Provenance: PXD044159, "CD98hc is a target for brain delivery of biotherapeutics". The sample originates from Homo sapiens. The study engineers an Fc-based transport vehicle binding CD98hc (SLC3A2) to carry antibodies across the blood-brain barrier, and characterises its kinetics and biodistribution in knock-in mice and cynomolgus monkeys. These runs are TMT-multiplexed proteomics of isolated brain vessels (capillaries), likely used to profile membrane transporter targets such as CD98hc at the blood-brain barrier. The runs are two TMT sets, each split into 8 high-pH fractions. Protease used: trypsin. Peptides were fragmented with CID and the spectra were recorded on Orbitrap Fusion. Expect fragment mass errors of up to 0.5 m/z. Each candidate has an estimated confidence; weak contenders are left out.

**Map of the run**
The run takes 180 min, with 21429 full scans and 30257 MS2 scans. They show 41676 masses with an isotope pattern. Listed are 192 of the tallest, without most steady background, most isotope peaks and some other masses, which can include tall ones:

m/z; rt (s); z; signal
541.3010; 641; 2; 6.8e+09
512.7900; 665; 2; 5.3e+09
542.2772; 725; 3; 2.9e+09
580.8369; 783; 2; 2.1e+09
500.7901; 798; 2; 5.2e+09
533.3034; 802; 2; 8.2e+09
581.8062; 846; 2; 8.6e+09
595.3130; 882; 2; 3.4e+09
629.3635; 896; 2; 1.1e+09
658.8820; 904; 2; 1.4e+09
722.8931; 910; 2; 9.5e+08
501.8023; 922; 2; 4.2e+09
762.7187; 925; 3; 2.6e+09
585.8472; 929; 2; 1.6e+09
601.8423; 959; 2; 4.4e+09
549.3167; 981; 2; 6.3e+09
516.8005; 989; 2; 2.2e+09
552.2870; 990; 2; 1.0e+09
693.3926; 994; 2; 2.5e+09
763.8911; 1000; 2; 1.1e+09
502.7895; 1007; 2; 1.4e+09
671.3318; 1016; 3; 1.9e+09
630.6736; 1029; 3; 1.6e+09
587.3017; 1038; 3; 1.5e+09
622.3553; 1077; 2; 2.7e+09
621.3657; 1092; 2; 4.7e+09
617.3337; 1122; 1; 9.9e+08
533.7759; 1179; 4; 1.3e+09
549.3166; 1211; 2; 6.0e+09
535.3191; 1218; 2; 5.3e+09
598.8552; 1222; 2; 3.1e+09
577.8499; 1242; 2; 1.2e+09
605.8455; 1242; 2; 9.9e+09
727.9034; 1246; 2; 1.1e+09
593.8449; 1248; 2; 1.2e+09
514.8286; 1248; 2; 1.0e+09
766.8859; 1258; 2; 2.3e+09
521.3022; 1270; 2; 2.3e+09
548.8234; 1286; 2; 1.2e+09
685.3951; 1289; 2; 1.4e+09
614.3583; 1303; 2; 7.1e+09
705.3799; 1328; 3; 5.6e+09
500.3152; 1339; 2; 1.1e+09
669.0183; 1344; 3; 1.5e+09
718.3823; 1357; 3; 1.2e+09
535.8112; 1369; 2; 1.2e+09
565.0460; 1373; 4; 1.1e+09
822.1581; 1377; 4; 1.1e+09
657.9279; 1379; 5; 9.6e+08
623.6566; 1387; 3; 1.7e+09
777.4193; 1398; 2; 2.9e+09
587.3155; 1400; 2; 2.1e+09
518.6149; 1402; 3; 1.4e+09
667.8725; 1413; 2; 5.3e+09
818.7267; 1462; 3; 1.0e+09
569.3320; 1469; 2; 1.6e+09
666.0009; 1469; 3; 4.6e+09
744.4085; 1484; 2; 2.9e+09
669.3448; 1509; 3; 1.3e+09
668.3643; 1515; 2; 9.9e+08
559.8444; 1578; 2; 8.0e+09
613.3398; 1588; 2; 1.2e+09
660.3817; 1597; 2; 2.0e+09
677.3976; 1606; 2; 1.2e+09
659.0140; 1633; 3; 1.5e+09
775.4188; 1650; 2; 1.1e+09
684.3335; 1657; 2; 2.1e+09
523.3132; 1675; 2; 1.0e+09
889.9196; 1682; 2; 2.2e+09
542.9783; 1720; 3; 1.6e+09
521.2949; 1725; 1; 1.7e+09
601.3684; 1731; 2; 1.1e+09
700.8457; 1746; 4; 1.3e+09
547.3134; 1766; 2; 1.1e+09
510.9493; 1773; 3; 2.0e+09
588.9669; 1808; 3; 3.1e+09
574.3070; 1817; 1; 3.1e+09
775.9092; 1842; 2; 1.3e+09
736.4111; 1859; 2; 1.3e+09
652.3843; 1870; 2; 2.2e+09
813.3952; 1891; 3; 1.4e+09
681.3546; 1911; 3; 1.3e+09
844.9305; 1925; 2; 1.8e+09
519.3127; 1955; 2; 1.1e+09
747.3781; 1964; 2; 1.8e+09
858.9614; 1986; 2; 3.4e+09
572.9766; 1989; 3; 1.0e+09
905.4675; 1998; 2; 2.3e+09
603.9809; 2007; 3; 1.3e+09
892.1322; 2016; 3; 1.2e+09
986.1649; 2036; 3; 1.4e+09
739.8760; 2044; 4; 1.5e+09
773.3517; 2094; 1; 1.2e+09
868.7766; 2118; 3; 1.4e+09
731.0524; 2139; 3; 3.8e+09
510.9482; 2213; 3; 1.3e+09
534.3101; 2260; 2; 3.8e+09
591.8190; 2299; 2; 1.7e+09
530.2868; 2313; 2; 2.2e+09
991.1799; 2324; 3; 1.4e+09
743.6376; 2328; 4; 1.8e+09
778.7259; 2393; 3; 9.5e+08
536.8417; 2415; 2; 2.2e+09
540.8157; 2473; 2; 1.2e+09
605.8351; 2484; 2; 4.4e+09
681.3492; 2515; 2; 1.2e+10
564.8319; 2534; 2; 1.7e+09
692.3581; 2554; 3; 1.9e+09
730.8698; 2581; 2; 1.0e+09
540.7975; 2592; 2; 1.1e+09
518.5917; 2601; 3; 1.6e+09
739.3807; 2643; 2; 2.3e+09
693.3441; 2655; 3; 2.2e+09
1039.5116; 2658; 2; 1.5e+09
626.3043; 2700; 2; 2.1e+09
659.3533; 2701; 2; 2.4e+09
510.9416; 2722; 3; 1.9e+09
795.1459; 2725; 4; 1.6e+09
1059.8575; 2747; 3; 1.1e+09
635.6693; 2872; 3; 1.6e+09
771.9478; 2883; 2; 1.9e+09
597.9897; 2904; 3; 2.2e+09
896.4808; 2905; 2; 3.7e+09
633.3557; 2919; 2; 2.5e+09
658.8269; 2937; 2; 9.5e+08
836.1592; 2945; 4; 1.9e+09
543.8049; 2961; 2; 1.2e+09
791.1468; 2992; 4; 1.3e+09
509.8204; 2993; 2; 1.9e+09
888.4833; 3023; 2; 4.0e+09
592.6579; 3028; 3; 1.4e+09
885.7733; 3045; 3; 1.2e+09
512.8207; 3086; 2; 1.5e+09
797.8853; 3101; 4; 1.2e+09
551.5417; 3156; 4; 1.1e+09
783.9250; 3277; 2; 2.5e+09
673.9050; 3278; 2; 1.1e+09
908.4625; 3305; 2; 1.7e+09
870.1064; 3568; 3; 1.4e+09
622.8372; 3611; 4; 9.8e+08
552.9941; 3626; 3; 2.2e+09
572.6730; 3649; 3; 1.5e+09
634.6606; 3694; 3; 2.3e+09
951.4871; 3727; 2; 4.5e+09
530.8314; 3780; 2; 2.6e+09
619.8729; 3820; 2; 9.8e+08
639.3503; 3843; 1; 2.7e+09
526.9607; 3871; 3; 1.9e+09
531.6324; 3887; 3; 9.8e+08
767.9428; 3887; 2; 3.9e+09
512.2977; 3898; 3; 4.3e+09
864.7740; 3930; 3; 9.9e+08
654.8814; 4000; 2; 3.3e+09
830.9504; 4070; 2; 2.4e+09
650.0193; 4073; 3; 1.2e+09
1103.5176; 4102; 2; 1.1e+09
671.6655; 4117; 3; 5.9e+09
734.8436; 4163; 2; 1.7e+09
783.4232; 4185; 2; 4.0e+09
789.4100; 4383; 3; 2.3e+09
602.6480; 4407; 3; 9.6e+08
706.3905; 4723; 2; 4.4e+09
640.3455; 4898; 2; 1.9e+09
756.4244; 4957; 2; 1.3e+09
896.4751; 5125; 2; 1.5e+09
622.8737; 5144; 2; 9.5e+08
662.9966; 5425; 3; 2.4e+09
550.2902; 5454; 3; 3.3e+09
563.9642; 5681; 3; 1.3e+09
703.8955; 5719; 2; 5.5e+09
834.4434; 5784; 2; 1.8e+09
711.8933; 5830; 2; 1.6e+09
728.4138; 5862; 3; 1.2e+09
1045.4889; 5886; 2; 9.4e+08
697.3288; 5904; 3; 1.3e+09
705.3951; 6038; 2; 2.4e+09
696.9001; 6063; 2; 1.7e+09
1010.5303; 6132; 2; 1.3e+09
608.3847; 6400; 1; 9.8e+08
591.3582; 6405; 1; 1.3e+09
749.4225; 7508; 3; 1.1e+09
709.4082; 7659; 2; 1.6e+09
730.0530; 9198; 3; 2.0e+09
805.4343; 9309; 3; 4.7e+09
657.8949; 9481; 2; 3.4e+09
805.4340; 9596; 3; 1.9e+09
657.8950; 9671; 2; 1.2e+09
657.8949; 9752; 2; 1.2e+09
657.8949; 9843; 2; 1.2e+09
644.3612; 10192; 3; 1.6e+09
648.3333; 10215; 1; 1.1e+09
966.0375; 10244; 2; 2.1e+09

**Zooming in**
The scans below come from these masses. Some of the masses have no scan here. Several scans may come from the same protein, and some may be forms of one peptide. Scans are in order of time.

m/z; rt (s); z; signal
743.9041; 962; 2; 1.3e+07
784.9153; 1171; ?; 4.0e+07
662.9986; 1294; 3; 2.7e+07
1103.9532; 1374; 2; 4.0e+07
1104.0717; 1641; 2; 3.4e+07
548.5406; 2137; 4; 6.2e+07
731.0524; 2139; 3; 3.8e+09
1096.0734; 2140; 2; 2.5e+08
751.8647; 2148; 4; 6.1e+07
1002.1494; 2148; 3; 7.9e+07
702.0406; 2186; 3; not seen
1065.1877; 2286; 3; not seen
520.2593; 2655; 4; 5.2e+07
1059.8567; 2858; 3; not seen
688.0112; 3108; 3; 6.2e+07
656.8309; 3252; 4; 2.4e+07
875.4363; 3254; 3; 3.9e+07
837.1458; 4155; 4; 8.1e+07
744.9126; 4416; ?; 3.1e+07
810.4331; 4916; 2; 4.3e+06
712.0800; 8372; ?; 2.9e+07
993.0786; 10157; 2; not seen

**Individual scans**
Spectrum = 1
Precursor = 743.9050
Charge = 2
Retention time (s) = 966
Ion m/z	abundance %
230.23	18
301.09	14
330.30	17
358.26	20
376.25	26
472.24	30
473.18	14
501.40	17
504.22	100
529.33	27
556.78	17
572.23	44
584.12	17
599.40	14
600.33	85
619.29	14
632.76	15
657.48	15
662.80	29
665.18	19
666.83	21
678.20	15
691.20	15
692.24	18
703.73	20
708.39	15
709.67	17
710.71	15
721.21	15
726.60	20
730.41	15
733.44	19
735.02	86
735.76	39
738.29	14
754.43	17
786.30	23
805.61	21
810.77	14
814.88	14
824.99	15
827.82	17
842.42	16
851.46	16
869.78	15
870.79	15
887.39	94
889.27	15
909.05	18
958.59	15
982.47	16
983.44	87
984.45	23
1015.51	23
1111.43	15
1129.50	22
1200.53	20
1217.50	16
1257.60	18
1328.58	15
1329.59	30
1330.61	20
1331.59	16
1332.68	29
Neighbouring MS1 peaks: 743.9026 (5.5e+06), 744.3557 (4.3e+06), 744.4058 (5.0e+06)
Best match: [+229.1629]-GANGAPGNDGAK[+229.1629] (prob. 99%)
Fragment annotation: 330.30: a2 | 358.26: b2 or y1-H2O | 376.25: y1 | 472.24: b3 | 501.40: a4 | 504.22: y3 | 529.33: b4 | 572.23: a5 | 600.33: b5 | 619.29: y4 | 733.44: y5 | 735.02: prec-H2O(2+) | 735.76: prec-NH3(2+) | 754.43: b7 | 851.46: b8-NH3 | 887.39: y7 | 958.59: y8 | 983.44: b9 | 984.45: b9 13C | 1015.51: y9 | 1111.43: b11 | 1129.50: y10 | 1200.53: y11

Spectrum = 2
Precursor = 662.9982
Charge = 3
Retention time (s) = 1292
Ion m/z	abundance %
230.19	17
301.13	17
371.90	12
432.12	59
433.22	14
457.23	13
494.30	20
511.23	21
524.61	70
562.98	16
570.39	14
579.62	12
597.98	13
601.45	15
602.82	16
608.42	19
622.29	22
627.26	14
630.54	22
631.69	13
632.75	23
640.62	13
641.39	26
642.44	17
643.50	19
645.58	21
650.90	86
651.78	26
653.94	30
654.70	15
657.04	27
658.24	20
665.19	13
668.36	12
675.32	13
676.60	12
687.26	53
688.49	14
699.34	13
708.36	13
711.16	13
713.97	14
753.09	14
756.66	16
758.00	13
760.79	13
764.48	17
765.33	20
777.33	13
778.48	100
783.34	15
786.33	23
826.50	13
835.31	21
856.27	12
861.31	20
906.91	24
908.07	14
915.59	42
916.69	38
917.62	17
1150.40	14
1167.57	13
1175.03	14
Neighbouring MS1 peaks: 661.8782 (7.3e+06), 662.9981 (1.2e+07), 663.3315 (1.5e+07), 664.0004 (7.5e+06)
Best match: YHDRDVWK[+229.1629]PEPC[+57.0215]R (prob. 98%)
Fragment annotation: 301.13: b2 | 432.12: y3 | 433.22: y3 13C | 524.61: y10(3+) | 601.45: y7(2+) | 650.90: y8(2+) | 665.19: b8(2+) | 687.26: b5 | 708.36: y9(2+) | 713.97: b9(2+) | 778.48: b10(2+) | 786.33: b6 or y10(2+) | 906.91: b12(2+)

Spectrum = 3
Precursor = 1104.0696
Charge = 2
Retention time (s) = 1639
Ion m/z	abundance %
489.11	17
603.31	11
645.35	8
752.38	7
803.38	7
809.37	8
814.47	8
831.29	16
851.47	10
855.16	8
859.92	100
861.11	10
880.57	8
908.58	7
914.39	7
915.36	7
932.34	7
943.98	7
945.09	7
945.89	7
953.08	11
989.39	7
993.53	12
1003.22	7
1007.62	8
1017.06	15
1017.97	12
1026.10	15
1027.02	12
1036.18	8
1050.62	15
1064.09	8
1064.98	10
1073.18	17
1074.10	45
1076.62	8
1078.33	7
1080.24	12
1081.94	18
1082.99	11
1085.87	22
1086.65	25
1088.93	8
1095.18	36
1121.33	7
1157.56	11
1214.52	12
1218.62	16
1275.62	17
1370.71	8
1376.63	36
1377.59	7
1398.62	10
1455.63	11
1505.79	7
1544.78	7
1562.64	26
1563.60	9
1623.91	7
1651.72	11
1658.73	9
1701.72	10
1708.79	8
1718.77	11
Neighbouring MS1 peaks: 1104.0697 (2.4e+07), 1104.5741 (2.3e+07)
Best match: [+229.1629]-SGDRGETGPAGP[+15.9949]AGPVGPVGAR (prob. 90%)
Fragment annotation: 489.11: b3 | 645.35: b4 | 752.38: y8 | 803.38: a6 | 809.37: y9 | 814.47: b6-NH3 | 831.29: b6 | 859.92: y19(2+) | 880.57: y10 | 908.58: y20-H2O(2+) | 914.39: b7-H2O | 932.34: b7 | 945.89: y21(2+) | 953.08: b19(2+) | 989.39: b8 | 993.53: y11 | 1017.06: b21(2+) | 1050.62: y12 | 1086.65: b9 | 1095.18: prec-H2O(2+) | 1157.56: b10 | 1214.52: b11 | 1218.62: y14 | 1275.62: y15 | 1370.71: a13 | 1376.63: y16 | 1377.59: y16 13C | 1398.62: b13 | 1455.63: b14 | 1505.79: y17 | 1544.78: y18-H2O | 1562.64: y18 | 1563.60: y18 13C | 1651.72: b16 | 1701.72: y19-NH3 | 1708.79: b17 | 1718.77: y19

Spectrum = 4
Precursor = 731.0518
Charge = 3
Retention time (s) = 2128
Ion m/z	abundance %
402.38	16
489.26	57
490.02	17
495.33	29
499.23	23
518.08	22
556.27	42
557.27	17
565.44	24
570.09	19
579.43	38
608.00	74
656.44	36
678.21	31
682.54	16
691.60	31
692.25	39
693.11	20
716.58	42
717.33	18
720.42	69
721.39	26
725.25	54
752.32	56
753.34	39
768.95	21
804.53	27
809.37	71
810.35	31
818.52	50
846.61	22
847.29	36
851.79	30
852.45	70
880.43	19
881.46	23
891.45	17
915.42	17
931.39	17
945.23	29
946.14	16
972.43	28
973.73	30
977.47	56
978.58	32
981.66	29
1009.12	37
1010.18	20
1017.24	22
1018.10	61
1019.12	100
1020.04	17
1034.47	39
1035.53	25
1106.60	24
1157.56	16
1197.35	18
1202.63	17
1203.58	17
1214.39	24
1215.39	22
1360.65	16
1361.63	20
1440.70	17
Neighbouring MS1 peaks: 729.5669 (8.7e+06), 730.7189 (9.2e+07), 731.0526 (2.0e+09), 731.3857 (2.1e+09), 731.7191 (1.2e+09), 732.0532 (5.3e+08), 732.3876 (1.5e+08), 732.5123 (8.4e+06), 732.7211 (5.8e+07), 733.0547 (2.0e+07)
Compared with scan 3, this peptide measures about 15.99 Da lighter. Shared peaks include that scan's b10, b11, y8, y9 and y10. Shifted by that mass, divided by the ion's charge: scan 3's b19(2+) to 945.23, b21(2+) to 1009.12, y11 to 977.47, y12 to 1034.47, y14 to 1202.63.
Best match: [+229.1629]-SGDRGETGPAGPAGPVGPVGAR (prob. 99%)
Fragment annotation: 489.26: y11(2+) or b3 | 495.33: b8(2+) | 499.23: y5 | 518.08: y12(2+) | 556.27: y6 | 557.27: y6 13C | 579.43: b10(2+) | 608.00: b11(2+) | 656.44: b12(2+) | 692.25: b13(2+) | 720.42: b14(2+) | 725.25: prec-H2O(3+) | 752.32: y8 | 768.95: b15(2+) | 809.37: y9 | 810.35: y9 13C | 818.52: b16(2+) | 847.29: b17(2+) | 852.45: y19(2+) | 880.43: y10 | 915.42: b7-NH3 | 945.23: b19(2+) | 972.43: b8-NH3 | 973.73: b20(2+) | 977.47: y11 | 978.58: y11 13C | 1009.12: b21(2+) | 1034.47: y12 | 1035.53: y12 13C | 1157.56: b10 | 1202.63: y14 | 1214.39: b11 | 1215.39: b11 13C | 1360.65: y16

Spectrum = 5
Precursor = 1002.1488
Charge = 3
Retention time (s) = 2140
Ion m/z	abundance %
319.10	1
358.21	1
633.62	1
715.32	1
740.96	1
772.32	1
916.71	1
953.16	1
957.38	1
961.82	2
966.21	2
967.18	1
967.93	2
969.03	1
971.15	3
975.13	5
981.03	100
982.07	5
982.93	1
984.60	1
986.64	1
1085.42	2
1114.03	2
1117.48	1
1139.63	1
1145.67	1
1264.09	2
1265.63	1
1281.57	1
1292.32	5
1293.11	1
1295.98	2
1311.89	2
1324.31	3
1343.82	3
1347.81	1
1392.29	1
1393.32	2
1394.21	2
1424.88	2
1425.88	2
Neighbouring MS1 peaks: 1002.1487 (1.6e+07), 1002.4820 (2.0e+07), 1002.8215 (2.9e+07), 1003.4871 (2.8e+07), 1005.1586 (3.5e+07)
Best match: [+229.1629]-QGPSGASGERGPP[+15.9949]GPM[+15.9949]GPP[+15.9949]GLAGPP[+15.9949]GESGR (prob. 15%); or [+229.1629]-QGPSGASGERGPP[+15.9949]GP[+15.9949]MGPP[+15.9949]GLAGPP[+15.9949]GESGR (prob. 5%); or [+229.1629]-QGPSGASGERGPP[+15.9949]GPMGP[+15.9949]P[+15.9949]GLAGPP[+15.9949]GESGR (prob. 5%); or none of these (prob. 75%)
The fragments leave the site open.
Fragment annotation (first sequence): 1295.98: y28(2+) | 1324.31: y29(2+) | 1343.82: b27(2+)

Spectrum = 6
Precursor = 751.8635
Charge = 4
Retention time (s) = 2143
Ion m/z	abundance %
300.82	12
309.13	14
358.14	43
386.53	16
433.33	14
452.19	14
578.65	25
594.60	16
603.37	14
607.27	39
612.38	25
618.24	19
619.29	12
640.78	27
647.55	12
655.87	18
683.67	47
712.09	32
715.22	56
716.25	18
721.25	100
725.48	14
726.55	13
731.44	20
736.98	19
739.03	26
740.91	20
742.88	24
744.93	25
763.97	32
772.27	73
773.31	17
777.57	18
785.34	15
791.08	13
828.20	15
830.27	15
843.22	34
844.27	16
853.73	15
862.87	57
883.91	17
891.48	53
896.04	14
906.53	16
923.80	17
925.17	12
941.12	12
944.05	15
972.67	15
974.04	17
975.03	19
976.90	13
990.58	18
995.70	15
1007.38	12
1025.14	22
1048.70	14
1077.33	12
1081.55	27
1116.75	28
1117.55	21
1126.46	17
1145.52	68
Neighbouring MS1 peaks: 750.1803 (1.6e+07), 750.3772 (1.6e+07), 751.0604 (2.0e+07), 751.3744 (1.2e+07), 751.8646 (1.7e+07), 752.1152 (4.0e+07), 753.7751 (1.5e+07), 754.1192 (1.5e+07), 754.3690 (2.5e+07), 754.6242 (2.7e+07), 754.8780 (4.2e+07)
Best match: [+229.1629]-QGPSGASGERGPP[+15.9949]GPM[+15.9949]GPP[+15.9949]GLAGPP[+15.9949]GESGR (prob. 20%); or [+229.1629]-QGPSGASGERGPP[+15.9949]GP[+15.9949]MGPP[+15.9949]GLAGPP[+15.9949]GESGR (prob. 15%); or none of these (prob. 65%)
The fragments leave the site open.
Fragment annotation (first sequence): 358.14: b1 | 607.27: b11(2+) | 612.38: y13(2+) | 618.24: y6 | 640.78: y14(2+) | 655.87: b12(2+) | 712.09: y22(3+) or b13(2+) | 715.22: y7 | 716.25: y7 13C | 740.91: b14(2+) | 772.27: y8 | 773.31: y8 13C | 843.22: y9 | 844.27: y9 13C | 862.87: b16(2+) | 891.48: b17(2+) | 925.17: y20(2+) | 1025.14: b20(2+) | 1081.55: b21(2+) | 1126.46: y12 | 1145.52: b23(2+)

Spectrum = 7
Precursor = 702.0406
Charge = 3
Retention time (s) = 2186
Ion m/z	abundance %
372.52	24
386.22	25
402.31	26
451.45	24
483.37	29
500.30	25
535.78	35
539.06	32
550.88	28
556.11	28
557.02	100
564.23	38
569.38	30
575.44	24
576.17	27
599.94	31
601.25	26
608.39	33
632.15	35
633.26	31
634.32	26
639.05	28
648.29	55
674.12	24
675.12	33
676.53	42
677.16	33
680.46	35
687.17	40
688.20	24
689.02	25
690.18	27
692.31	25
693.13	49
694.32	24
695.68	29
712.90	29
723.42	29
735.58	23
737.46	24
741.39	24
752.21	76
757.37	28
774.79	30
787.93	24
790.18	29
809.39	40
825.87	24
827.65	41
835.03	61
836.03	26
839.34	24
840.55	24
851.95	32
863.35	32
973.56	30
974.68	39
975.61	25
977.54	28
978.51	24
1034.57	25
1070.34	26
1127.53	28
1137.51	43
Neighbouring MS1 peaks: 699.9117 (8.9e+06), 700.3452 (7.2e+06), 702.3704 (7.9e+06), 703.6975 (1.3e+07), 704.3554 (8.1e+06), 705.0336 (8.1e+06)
Relative to scan 4, this peptide measures about 87.03 Da lighter. Recurring here: that scan's y8, y9, y11 and y12. Shifted by that mass, divided by the ion's charge: that scan's b10(2+) to 535.78 (b9(2+) here), b11 to 1127.53 (b10 here), b11(2+) to 564.23 (b10(2+) here), b13(2+) to 648.29 (b12(2+) here), b14(2+) to 677.16 (b13(2+) here).
Best match: [+229.1629]-GDRGETGPAGPAGPVGPVGAR (prob. 99%)
Fragment annotation: 402.31: y4 or b2 | 500.30: b8(2+) | 535.78: b9(2+) | 564.23: b10(2+) | 648.29: b12(2+) | 677.16: b13(2+) | 752.21: y8 | 774.79: b15(2+) | 809.39: y9 | 851.95: y19(2+) or b17(2+) | 977.54: y11 | 1034.57: y12 | 1127.53: b10

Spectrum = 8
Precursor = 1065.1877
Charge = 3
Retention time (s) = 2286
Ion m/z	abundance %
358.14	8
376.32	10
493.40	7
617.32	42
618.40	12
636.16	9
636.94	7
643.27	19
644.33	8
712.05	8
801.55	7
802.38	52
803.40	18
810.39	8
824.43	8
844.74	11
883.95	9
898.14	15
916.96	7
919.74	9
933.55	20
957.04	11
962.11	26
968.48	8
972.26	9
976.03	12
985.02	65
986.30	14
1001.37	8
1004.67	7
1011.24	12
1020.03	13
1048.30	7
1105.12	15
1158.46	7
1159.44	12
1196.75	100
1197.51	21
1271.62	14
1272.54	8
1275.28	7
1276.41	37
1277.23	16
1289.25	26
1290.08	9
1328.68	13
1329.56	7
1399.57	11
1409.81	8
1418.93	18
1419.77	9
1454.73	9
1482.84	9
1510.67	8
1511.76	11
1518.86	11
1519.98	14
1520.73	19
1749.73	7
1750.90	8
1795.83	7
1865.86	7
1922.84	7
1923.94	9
Best match: [+229.1629]-GAP[+15.9949]GDRGEP[+15.9949]GPP[+15.9949]GPAGFAGP[+15.9949]P[+15.9949]GADGQP[+15.9949]GAK[+229.1629] (prob. 65%); or none of these (prob. 35%)
Fragment annotation: 358.14: b2 | 376.32: y1 | 493.40: b8(2+) | 617.32: y4 | 618.40: y4 13C | 643.27: b5 | 644.33: b5 13C | 712.05: b13(2+) | 802.38: y6 | 803.40: y6 13C | 824.43: b16(2+) | 898.14: b17(2+) | 933.55: b18(2+) | 962.11: b19(2+) | 968.48: b8-NH3 | 1020.03: y20(2+) | 1048.30: y21(2+) | 1105.12: y22(2+) | 1158.46: y10 | 1196.75: b24(2+) | 1271.62: y11 | 1272.54: y11 13C | 1276.41: y25(2+) | 1289.25: b26(2+) | 1328.68: y12 | 1329.56: y12 13C | 1399.57: y13 | 1418.93: y28(2+) | 1865.86: b18 | 1922.84: b19 | 1923.94: b19 13C

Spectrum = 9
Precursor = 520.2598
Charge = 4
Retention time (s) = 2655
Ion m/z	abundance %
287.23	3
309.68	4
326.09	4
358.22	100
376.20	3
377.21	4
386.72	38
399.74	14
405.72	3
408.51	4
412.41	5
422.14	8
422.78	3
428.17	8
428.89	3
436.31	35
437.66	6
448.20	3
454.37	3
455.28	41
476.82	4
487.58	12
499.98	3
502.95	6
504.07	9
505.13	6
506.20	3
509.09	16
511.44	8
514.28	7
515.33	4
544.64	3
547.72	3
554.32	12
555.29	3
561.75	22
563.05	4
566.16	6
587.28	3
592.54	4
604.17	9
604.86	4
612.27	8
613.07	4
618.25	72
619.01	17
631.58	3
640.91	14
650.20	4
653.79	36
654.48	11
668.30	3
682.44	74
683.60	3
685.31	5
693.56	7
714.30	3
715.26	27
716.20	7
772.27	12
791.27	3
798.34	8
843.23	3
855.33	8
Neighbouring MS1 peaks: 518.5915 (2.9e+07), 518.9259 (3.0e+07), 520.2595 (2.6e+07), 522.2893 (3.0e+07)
Best match: [+229.1629]-GPP[+15.9949]GPM[+15.9949]GPP[+15.9949]GLAGPP[+15.9949]GESGR (prob. 65%); or [+229.1629]-GPP[+15.9949]GP[+15.9949]MGPP[+15.9949]GLAGPP[+15.9949]GESGR (prob. 5%); or none of these (prob. 30%)
The fragments leave the site open.
Fragment annotation (first sequence): 358.22: y7(2+) | 386.72: y8(2+) | 399.74: b6(2+) | 422.14: y9(2+) | 428.17: b7(2+) | 448.20: y4 | 554.32: b4 | 555.29: b4 13C | 561.75: b10(2+) | 612.27: y13(2+) | 618.25: y6 | 640.91: y14(2+) | 653.79: b12(2+) | 682.44: b13(2+) | 714.30: y15(2+) | 715.26: y7 | 716.20: y7 13C | 772.27: y8 | 791.27: y17(2+) | 798.34: b6 | 855.33: b7

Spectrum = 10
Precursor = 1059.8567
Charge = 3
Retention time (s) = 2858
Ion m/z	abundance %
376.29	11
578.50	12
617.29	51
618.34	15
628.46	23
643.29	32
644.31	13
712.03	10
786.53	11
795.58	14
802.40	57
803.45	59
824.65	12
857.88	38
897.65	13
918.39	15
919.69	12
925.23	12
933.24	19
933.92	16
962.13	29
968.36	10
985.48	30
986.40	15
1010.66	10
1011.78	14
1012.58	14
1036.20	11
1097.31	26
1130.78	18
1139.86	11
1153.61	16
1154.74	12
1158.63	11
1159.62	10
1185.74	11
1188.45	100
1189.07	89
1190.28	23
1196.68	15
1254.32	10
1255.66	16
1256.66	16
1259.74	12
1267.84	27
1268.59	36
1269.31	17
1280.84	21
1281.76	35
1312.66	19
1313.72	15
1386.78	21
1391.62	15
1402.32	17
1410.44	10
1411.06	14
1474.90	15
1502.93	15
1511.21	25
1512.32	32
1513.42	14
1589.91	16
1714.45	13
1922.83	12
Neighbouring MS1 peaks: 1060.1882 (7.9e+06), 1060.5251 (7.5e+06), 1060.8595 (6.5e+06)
Best match: [+229.1629]-GAP[+15.9949]GDRGEP[+15.9949]GPP[+15.9949]GPAGFAGPP[+15.9949]GADGQP[+15.9949]GAK[+229.1629] (prob. 65%); or none of these (prob. 35%)
Fragment annotation: 376.29: y1 | 578.50: b10(2+) | 617.29: y4 | 618.34: y4 13C | 628.46: y11(2+) | 643.29: b5 | 644.31: b5 13C | 712.03: b13(2+) | 802.40: y6 | 824.65: b16(2+) | 933.92: b18(2+) | 962.13: b19(2+) | 968.36: b8-NH3 | 985.48: b8 | 986.40: b8 13C | 1010.66: b20(2+) | 1097.31: y22(2+) | 1158.63: y10 | 1159.62: y10 13C | 1188.45: b24(2+) | 1255.66: y11 | 1256.66: y11 13C | 1268.59: y25(2+) | 1312.66: y12 | 1313.72: y12 13C | 1411.06: y28(2+) | 1922.83: b19

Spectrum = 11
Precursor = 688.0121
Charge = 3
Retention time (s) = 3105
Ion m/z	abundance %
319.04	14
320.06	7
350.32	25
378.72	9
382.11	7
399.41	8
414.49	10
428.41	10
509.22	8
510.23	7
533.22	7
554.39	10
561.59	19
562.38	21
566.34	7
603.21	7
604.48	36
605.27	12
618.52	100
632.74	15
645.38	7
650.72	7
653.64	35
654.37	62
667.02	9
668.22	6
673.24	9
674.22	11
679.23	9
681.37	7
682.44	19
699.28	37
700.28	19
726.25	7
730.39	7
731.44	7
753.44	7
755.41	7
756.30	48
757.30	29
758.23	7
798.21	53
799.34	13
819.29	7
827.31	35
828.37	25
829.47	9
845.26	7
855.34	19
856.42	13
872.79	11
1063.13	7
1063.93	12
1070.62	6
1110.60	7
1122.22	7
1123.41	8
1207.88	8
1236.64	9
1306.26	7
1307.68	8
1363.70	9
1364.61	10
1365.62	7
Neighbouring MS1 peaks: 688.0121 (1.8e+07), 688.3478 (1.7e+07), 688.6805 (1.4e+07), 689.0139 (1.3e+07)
Best match: [+229.1629]-GPP[+15.9949]GPM[+15.9949]GPP[+15.9949]GLAGPPGESGR (prob. 30%); or [+229.1629]-GPP[+15.9949]GP[+15.9949]MGPP[+15.9949]GLAGPPGESGR (prob. 30%); or [+229.1629]-GP[+15.9949]P[+15.9949]GPMGPP[+15.9949]GLAGPPGESGR (prob. 5%); or none of these (prob. 35%)
The fragments leave the site open.
Fragment annotation (first sequence): 319.04: y3 | 350.32: y7(2+) | 378.72: y8(2+) | 554.39: b4 | 561.59: b10(2+) | 604.48: y13(2+) | 618.52: b11(2+) | 632.74: y14(2+) | 653.64: b12(2+) | 673.24: b13-H2O(2+) | 682.44: b13(2+) | 699.28: y7 | 700.28: y7 13C | 756.30: y8 | 757.30: y8 13C | 798.21: b6 | 799.34: b6 13C | 827.31: y9 | 855.34: b7 | 856.42: b7 13C | 872.79: b17(2+) | 1110.60: y12 | 1363.70: b13 | 1364.61: b13 13C

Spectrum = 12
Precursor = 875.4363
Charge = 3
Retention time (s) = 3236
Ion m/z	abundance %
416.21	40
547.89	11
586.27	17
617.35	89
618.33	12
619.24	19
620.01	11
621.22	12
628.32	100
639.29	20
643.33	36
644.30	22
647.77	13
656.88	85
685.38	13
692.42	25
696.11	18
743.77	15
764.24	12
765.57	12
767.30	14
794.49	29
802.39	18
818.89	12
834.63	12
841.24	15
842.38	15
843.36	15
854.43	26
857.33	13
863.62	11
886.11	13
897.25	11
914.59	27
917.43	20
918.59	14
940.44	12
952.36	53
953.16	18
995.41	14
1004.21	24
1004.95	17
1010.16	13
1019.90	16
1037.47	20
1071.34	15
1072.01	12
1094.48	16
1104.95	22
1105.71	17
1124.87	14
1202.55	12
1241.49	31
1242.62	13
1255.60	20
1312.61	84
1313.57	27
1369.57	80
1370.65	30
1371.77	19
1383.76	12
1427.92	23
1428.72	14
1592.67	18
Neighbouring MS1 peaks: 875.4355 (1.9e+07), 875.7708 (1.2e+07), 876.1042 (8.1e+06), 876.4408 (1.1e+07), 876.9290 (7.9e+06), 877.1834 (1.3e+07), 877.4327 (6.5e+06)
Best match: [+229.1629]-GEP[+15.9949]GPP[+15.9949]GP[+15.9949]AGFAGPP[+15.9949]GADGQP[+15.9949]GAK[+229.1629] (prob. 45%); or [+229.1629]-GEP[+15.9949]GP[+15.9949]P[+15.9949]GPAGFAGPP[+15.9949]GADGQP[+15.9949]GAK[+229.1629] (prob. 20%); or none of these (prob. 35%)
The fragments leave the site open.
Fragment annotation (first sequence): 416.21: b2 | 586.27: b4 | 617.35: y4 | 618.33: y4 13C | 628.32: y11(2+) | 647.77: b12-H2O(2+) or y12-H2O(2+) | 656.88: b12(2+) or y12(2+) | 685.38: b13(2+) | 692.42: y13(2+) | 794.49: y15(2+) | 802.39: y6 | 818.89: b16(2+) | 854.43: b17(2+) | 917.43: y7 | 918.59: y7 13C | 940.44: b19(2+) | 995.41: b20-H2O(2+) | 1004.95: b20(2+) | 1019.90: y20(2+) | 1037.47: b9 | 1094.48: b10 | 1104.95: y22(2+) | 1241.49: b11 | 1242.62: b11 13C | 1255.60: y11 | 1312.61: y12 or b12 | 1369.57: b13 | 1370.65: b13 13C | 1383.76: y13

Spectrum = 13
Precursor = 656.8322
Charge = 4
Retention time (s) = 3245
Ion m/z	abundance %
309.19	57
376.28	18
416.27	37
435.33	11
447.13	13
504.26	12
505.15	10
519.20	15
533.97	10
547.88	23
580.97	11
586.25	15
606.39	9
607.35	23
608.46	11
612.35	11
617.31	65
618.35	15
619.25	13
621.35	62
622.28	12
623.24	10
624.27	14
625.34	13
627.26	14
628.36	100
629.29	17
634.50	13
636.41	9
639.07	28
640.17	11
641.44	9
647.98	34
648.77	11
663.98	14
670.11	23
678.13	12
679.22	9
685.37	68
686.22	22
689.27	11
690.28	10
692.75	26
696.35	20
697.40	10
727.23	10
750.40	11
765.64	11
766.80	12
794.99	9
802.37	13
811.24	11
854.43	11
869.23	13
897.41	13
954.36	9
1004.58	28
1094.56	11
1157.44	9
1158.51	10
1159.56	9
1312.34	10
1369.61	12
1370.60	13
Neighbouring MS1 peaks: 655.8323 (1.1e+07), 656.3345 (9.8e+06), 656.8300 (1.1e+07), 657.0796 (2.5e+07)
Best match: [+229.1629]-GEP[+15.9949]GP[+15.9949]P[+15.9949]GPAGFAGPP[+15.9949]GADGQP[+15.9949]GAK[+229.1629] (prob. 65%); or none of these (prob. 35%)
Fragment annotation: 309.19: y4(2+) | 376.28: y1 | 416.27: b2 | 447.13: y2 | 504.26: y3 | 586.25: b4 | 617.31: y4 | 618.35: y4 13C | 621.35: b11(2+) | 628.36: y11(2+) | 647.98: b12-H2O(2+) or y12-H2O(2+) | 685.37: b13(2+) | 692.75: y13(2+) | 802.37: y6 | 854.43: b17(2+) | 869.23: b7 | 1004.58: b20(2+) | 1094.56: b10 | 1158.51: y10 | 1369.61: b13

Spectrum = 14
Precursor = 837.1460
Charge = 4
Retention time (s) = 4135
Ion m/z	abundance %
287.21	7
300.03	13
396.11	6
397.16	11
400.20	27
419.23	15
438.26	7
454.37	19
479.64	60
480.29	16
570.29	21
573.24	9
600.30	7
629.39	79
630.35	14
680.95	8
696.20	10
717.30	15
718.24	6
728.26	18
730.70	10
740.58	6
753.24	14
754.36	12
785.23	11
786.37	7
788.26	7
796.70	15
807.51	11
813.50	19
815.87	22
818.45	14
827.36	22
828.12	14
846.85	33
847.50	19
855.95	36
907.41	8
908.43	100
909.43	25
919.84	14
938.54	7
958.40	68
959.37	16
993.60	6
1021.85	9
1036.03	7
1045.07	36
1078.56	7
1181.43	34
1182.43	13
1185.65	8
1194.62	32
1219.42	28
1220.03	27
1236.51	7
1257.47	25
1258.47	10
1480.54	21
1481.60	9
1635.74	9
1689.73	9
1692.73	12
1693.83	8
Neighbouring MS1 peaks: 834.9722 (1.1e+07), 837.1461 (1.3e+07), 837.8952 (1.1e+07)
Best match: [+229.1629]-GLP[+15.9949]GPP[+15.9949]GAP[+15.9949]GPQGFQGPP[+15.9949]GEP[+15.9949]GEP[+15.9949]GASGPM[+15.9949]GPR (prob. 35%); or [+229.1629]-GLP[+15.9949]GPP[+15.9949]GAP[+15.9949]GPQGFQGPP[+15.9949]GEP[+15.9949]GEP[+15.9949]GASGP[+15.9949]MGPR (prob. 15%); or [+229.1629]-GLP[+15.9949]GPP[+15.9949]GAP[+15.9949]GPQGFQGPP[+15.9949]GEP[+15.9949]GEP[+15.9949]GASGPMGP[+15.9949]R (prob. 15%); or none of these (prob. 35%)
The fragments leave the site open.
Fragment annotation (first sequence): 400.20: b2 | 419.23: b7(2+) | 479.64: y10(2+) | 570.29: b4 | 573.24: y5 | 629.39: y13(2+) | 680.95: b13(2+) | 717.30: y7 | 718.24: y7 13C | 788.26: y8 | 818.45: y17-H2O(2+) or b15(2+) | 827.36: y17(2+) or y9-H2O | 846.85: b16(2+) | 855.95: y18(2+) | 908.43: b8 | 909.43: b8 13C | 919.84: y19(2+) | 958.40: y10 | 959.37: y10 13C | 1021.85: y21(2+) | 1036.03: b20-H2O(2+) | 1045.07: b20(2+) | 1078.56: b10 | 1185.65: b23-H2O(2+) | 1194.62: b23(2+) | 1219.42: y25(2+) | 1257.47: y13 | 1258.47: y13 13C | 1635.74: b15 | 1692.73: b16 | 1693.83: b16 13C

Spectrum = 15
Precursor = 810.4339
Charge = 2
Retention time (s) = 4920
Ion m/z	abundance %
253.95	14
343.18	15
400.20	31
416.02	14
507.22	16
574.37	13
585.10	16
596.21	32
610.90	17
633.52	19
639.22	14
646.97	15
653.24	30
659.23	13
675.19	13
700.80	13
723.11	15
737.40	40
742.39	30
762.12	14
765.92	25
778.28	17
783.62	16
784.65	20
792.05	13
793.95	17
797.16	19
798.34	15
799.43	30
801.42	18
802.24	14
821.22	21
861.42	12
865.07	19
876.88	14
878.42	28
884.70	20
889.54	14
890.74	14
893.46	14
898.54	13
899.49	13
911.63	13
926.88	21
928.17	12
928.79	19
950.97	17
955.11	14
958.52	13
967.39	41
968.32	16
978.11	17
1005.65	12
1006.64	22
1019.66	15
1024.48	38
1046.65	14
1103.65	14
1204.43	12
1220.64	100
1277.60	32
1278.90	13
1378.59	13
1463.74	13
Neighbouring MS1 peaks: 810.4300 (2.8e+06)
Best match: [+229.1629]-GETGPAGPAGPVGPVGA (prob. 99%)
Fragment annotation: 343.18: y4 | 400.20: y5 | 574.37: b4 | 596.21: y7 | 653.24: y8 | 742.39: b6 | 799.43: b7 | 801.42: prec-H2O(2+) | 878.42: y11 or b8-H2O | 967.39: b9 | 968.32: b9 13C | 1024.48: b10 | 1046.65: y13 | 1103.65: y14 or b11-H2O | 1220.64: b12 | 1277.60: b13

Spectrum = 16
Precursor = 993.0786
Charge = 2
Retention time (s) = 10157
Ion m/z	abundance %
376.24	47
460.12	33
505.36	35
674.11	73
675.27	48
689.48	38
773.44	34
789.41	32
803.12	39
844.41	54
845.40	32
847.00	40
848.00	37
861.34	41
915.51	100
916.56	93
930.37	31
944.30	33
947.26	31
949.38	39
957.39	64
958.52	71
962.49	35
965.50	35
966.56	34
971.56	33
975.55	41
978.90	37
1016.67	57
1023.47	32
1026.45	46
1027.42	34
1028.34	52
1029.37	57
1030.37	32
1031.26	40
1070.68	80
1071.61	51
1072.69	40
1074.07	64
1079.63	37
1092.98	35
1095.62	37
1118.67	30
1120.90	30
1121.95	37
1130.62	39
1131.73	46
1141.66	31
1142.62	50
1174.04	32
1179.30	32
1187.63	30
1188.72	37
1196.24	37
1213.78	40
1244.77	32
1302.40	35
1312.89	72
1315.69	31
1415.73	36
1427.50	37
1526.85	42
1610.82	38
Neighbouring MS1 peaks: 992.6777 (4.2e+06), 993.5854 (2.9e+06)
Best match: [+229.1629]-DDVDVALLPTIVEK[+229.1629] (prob. 99%)
Fragment annotation: 376.24: y1 | 460.12: b2 | 505.36: y2 | 674.11: b4 | 773.44: b5 | 844.41: b6 | 845.40: b6 13C | 915.51: y6 | 957.39: b7 | 1070.68: b8 | 1071.61: b8 13C | 1141.66: y8

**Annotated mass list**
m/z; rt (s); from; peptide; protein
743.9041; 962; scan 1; [+229.1629]-GANGAPGNDGAK[+229.1629]; COL1A1
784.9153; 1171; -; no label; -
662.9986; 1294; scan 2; YHDRDVWK[+229.1629]PEPC[+57.0215]R; COL1A1
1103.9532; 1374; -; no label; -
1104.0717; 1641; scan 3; [+229.1629]-SGDRGETGPAGP[+15.9949]AGPVGPVGAR; COL1A1
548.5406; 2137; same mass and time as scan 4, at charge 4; [+229.1629]-SGDRGETGPAGPAGPVGPVGAR; COL1A1
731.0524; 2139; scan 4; [+229.1629]-SGDRGETGPAGPAGPVGPVGAR; COL1A1
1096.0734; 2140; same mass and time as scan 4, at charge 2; [+229.1629]-SGDRGETGPAGPAGPVGPVGAR; COL1A1
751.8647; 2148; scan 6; [+229.1629]-QGPSGASGERGPP[+15.9949]GPM[+15.9949]GPP[+15.9949]GLAGPP[+15.9949]GESGR (only a guess); COL1A1, if the peptide is right
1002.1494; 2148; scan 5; [+229.1629]-QGPSGASGERGPP[+15.9949]GPM[+15.9949]GPP[+15.9949]GLAGPP[+15.9949]GESGR (only a guess); COL1A1, if the peptide is right
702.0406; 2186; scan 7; [+229.1629]-GDRGETGPAGPAGPVGPVGAR; COL1A1
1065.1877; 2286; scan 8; [+229.1629]-GAP[+15.9949]GDRGEP[+15.9949]GPP[+15.9949]GPAGFAGP[+15.9949]P[+15.9949]GADGQP[+15.9949]GAK[+229.1629] (uncertain); COL1A1, if the peptide is right
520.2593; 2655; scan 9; [+229.1629]-GPP[+15.9949]GPM[+15.9949]GPP[+15.9949]GLAGPP[+15.9949]GESGR (uncertain); COL1A1, if the peptide is right
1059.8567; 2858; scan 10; [+229.1629]-GAP[+15.9949]GDRGEP[+15.9949]GPP[+15.9949]GPAGFAGPP[+15.9949]GADGQP[+15.9949]GAK[+229.1629] (uncertain); COL1A1, if the peptide is right
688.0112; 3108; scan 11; [+229.1629]-GPP[+15.9949]GPM[+15.9949]GPP[+15.9949]GLAGPPGESGR (only a guess); COL1A1, if the peptide is right
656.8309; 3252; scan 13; [+229.1629]-GEP[+15.9949]GP[+15.9949]P[+15.9949]GPAGFAGPP[+15.9949]GADGQP[+15.9949]GAK[+229.1629] (uncertain); COL1A1, if the peptide is right
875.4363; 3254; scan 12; [+229.1629]-GEP[+15.9949]GPP[+15.9949]GP[+15.9949]AGFAGPP[+15.9949]GADGQP[+15.9949]GAK[+229.1629] (only a guess); COL1A1, if the peptide is right
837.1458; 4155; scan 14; [+229.1629]-GLP[+15.9949]GPP[+15.9949]GAP[+15.9949]GPQGFQGPP[+15.9949]GEP[+15.9949]GEP[+15.9949]GASGPM[+15.9949]GPR (only a guess); COL1A1, if the peptide is right
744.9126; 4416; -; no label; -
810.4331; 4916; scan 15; [+229.1629]-GETGPAGPAGPVGPVGA; COL1A1
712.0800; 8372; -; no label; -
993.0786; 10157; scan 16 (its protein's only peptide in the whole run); [+229.1629]-DDVDVALLPTIVEK[+229.1629]; PAXBP1 (rests on one peptide)

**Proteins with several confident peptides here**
- Scans 1, 2, 3, 4, 7 and 15: 5 peptides of Collagen alpha-1(I) chain (COL1A1, P02452). These scans cover residues 47-59, 698-709 and 1063-1084 of its 1464 residues. Scans 5, 6, 8, 9, 10, 11, 12, 13 and 14 may belong here too.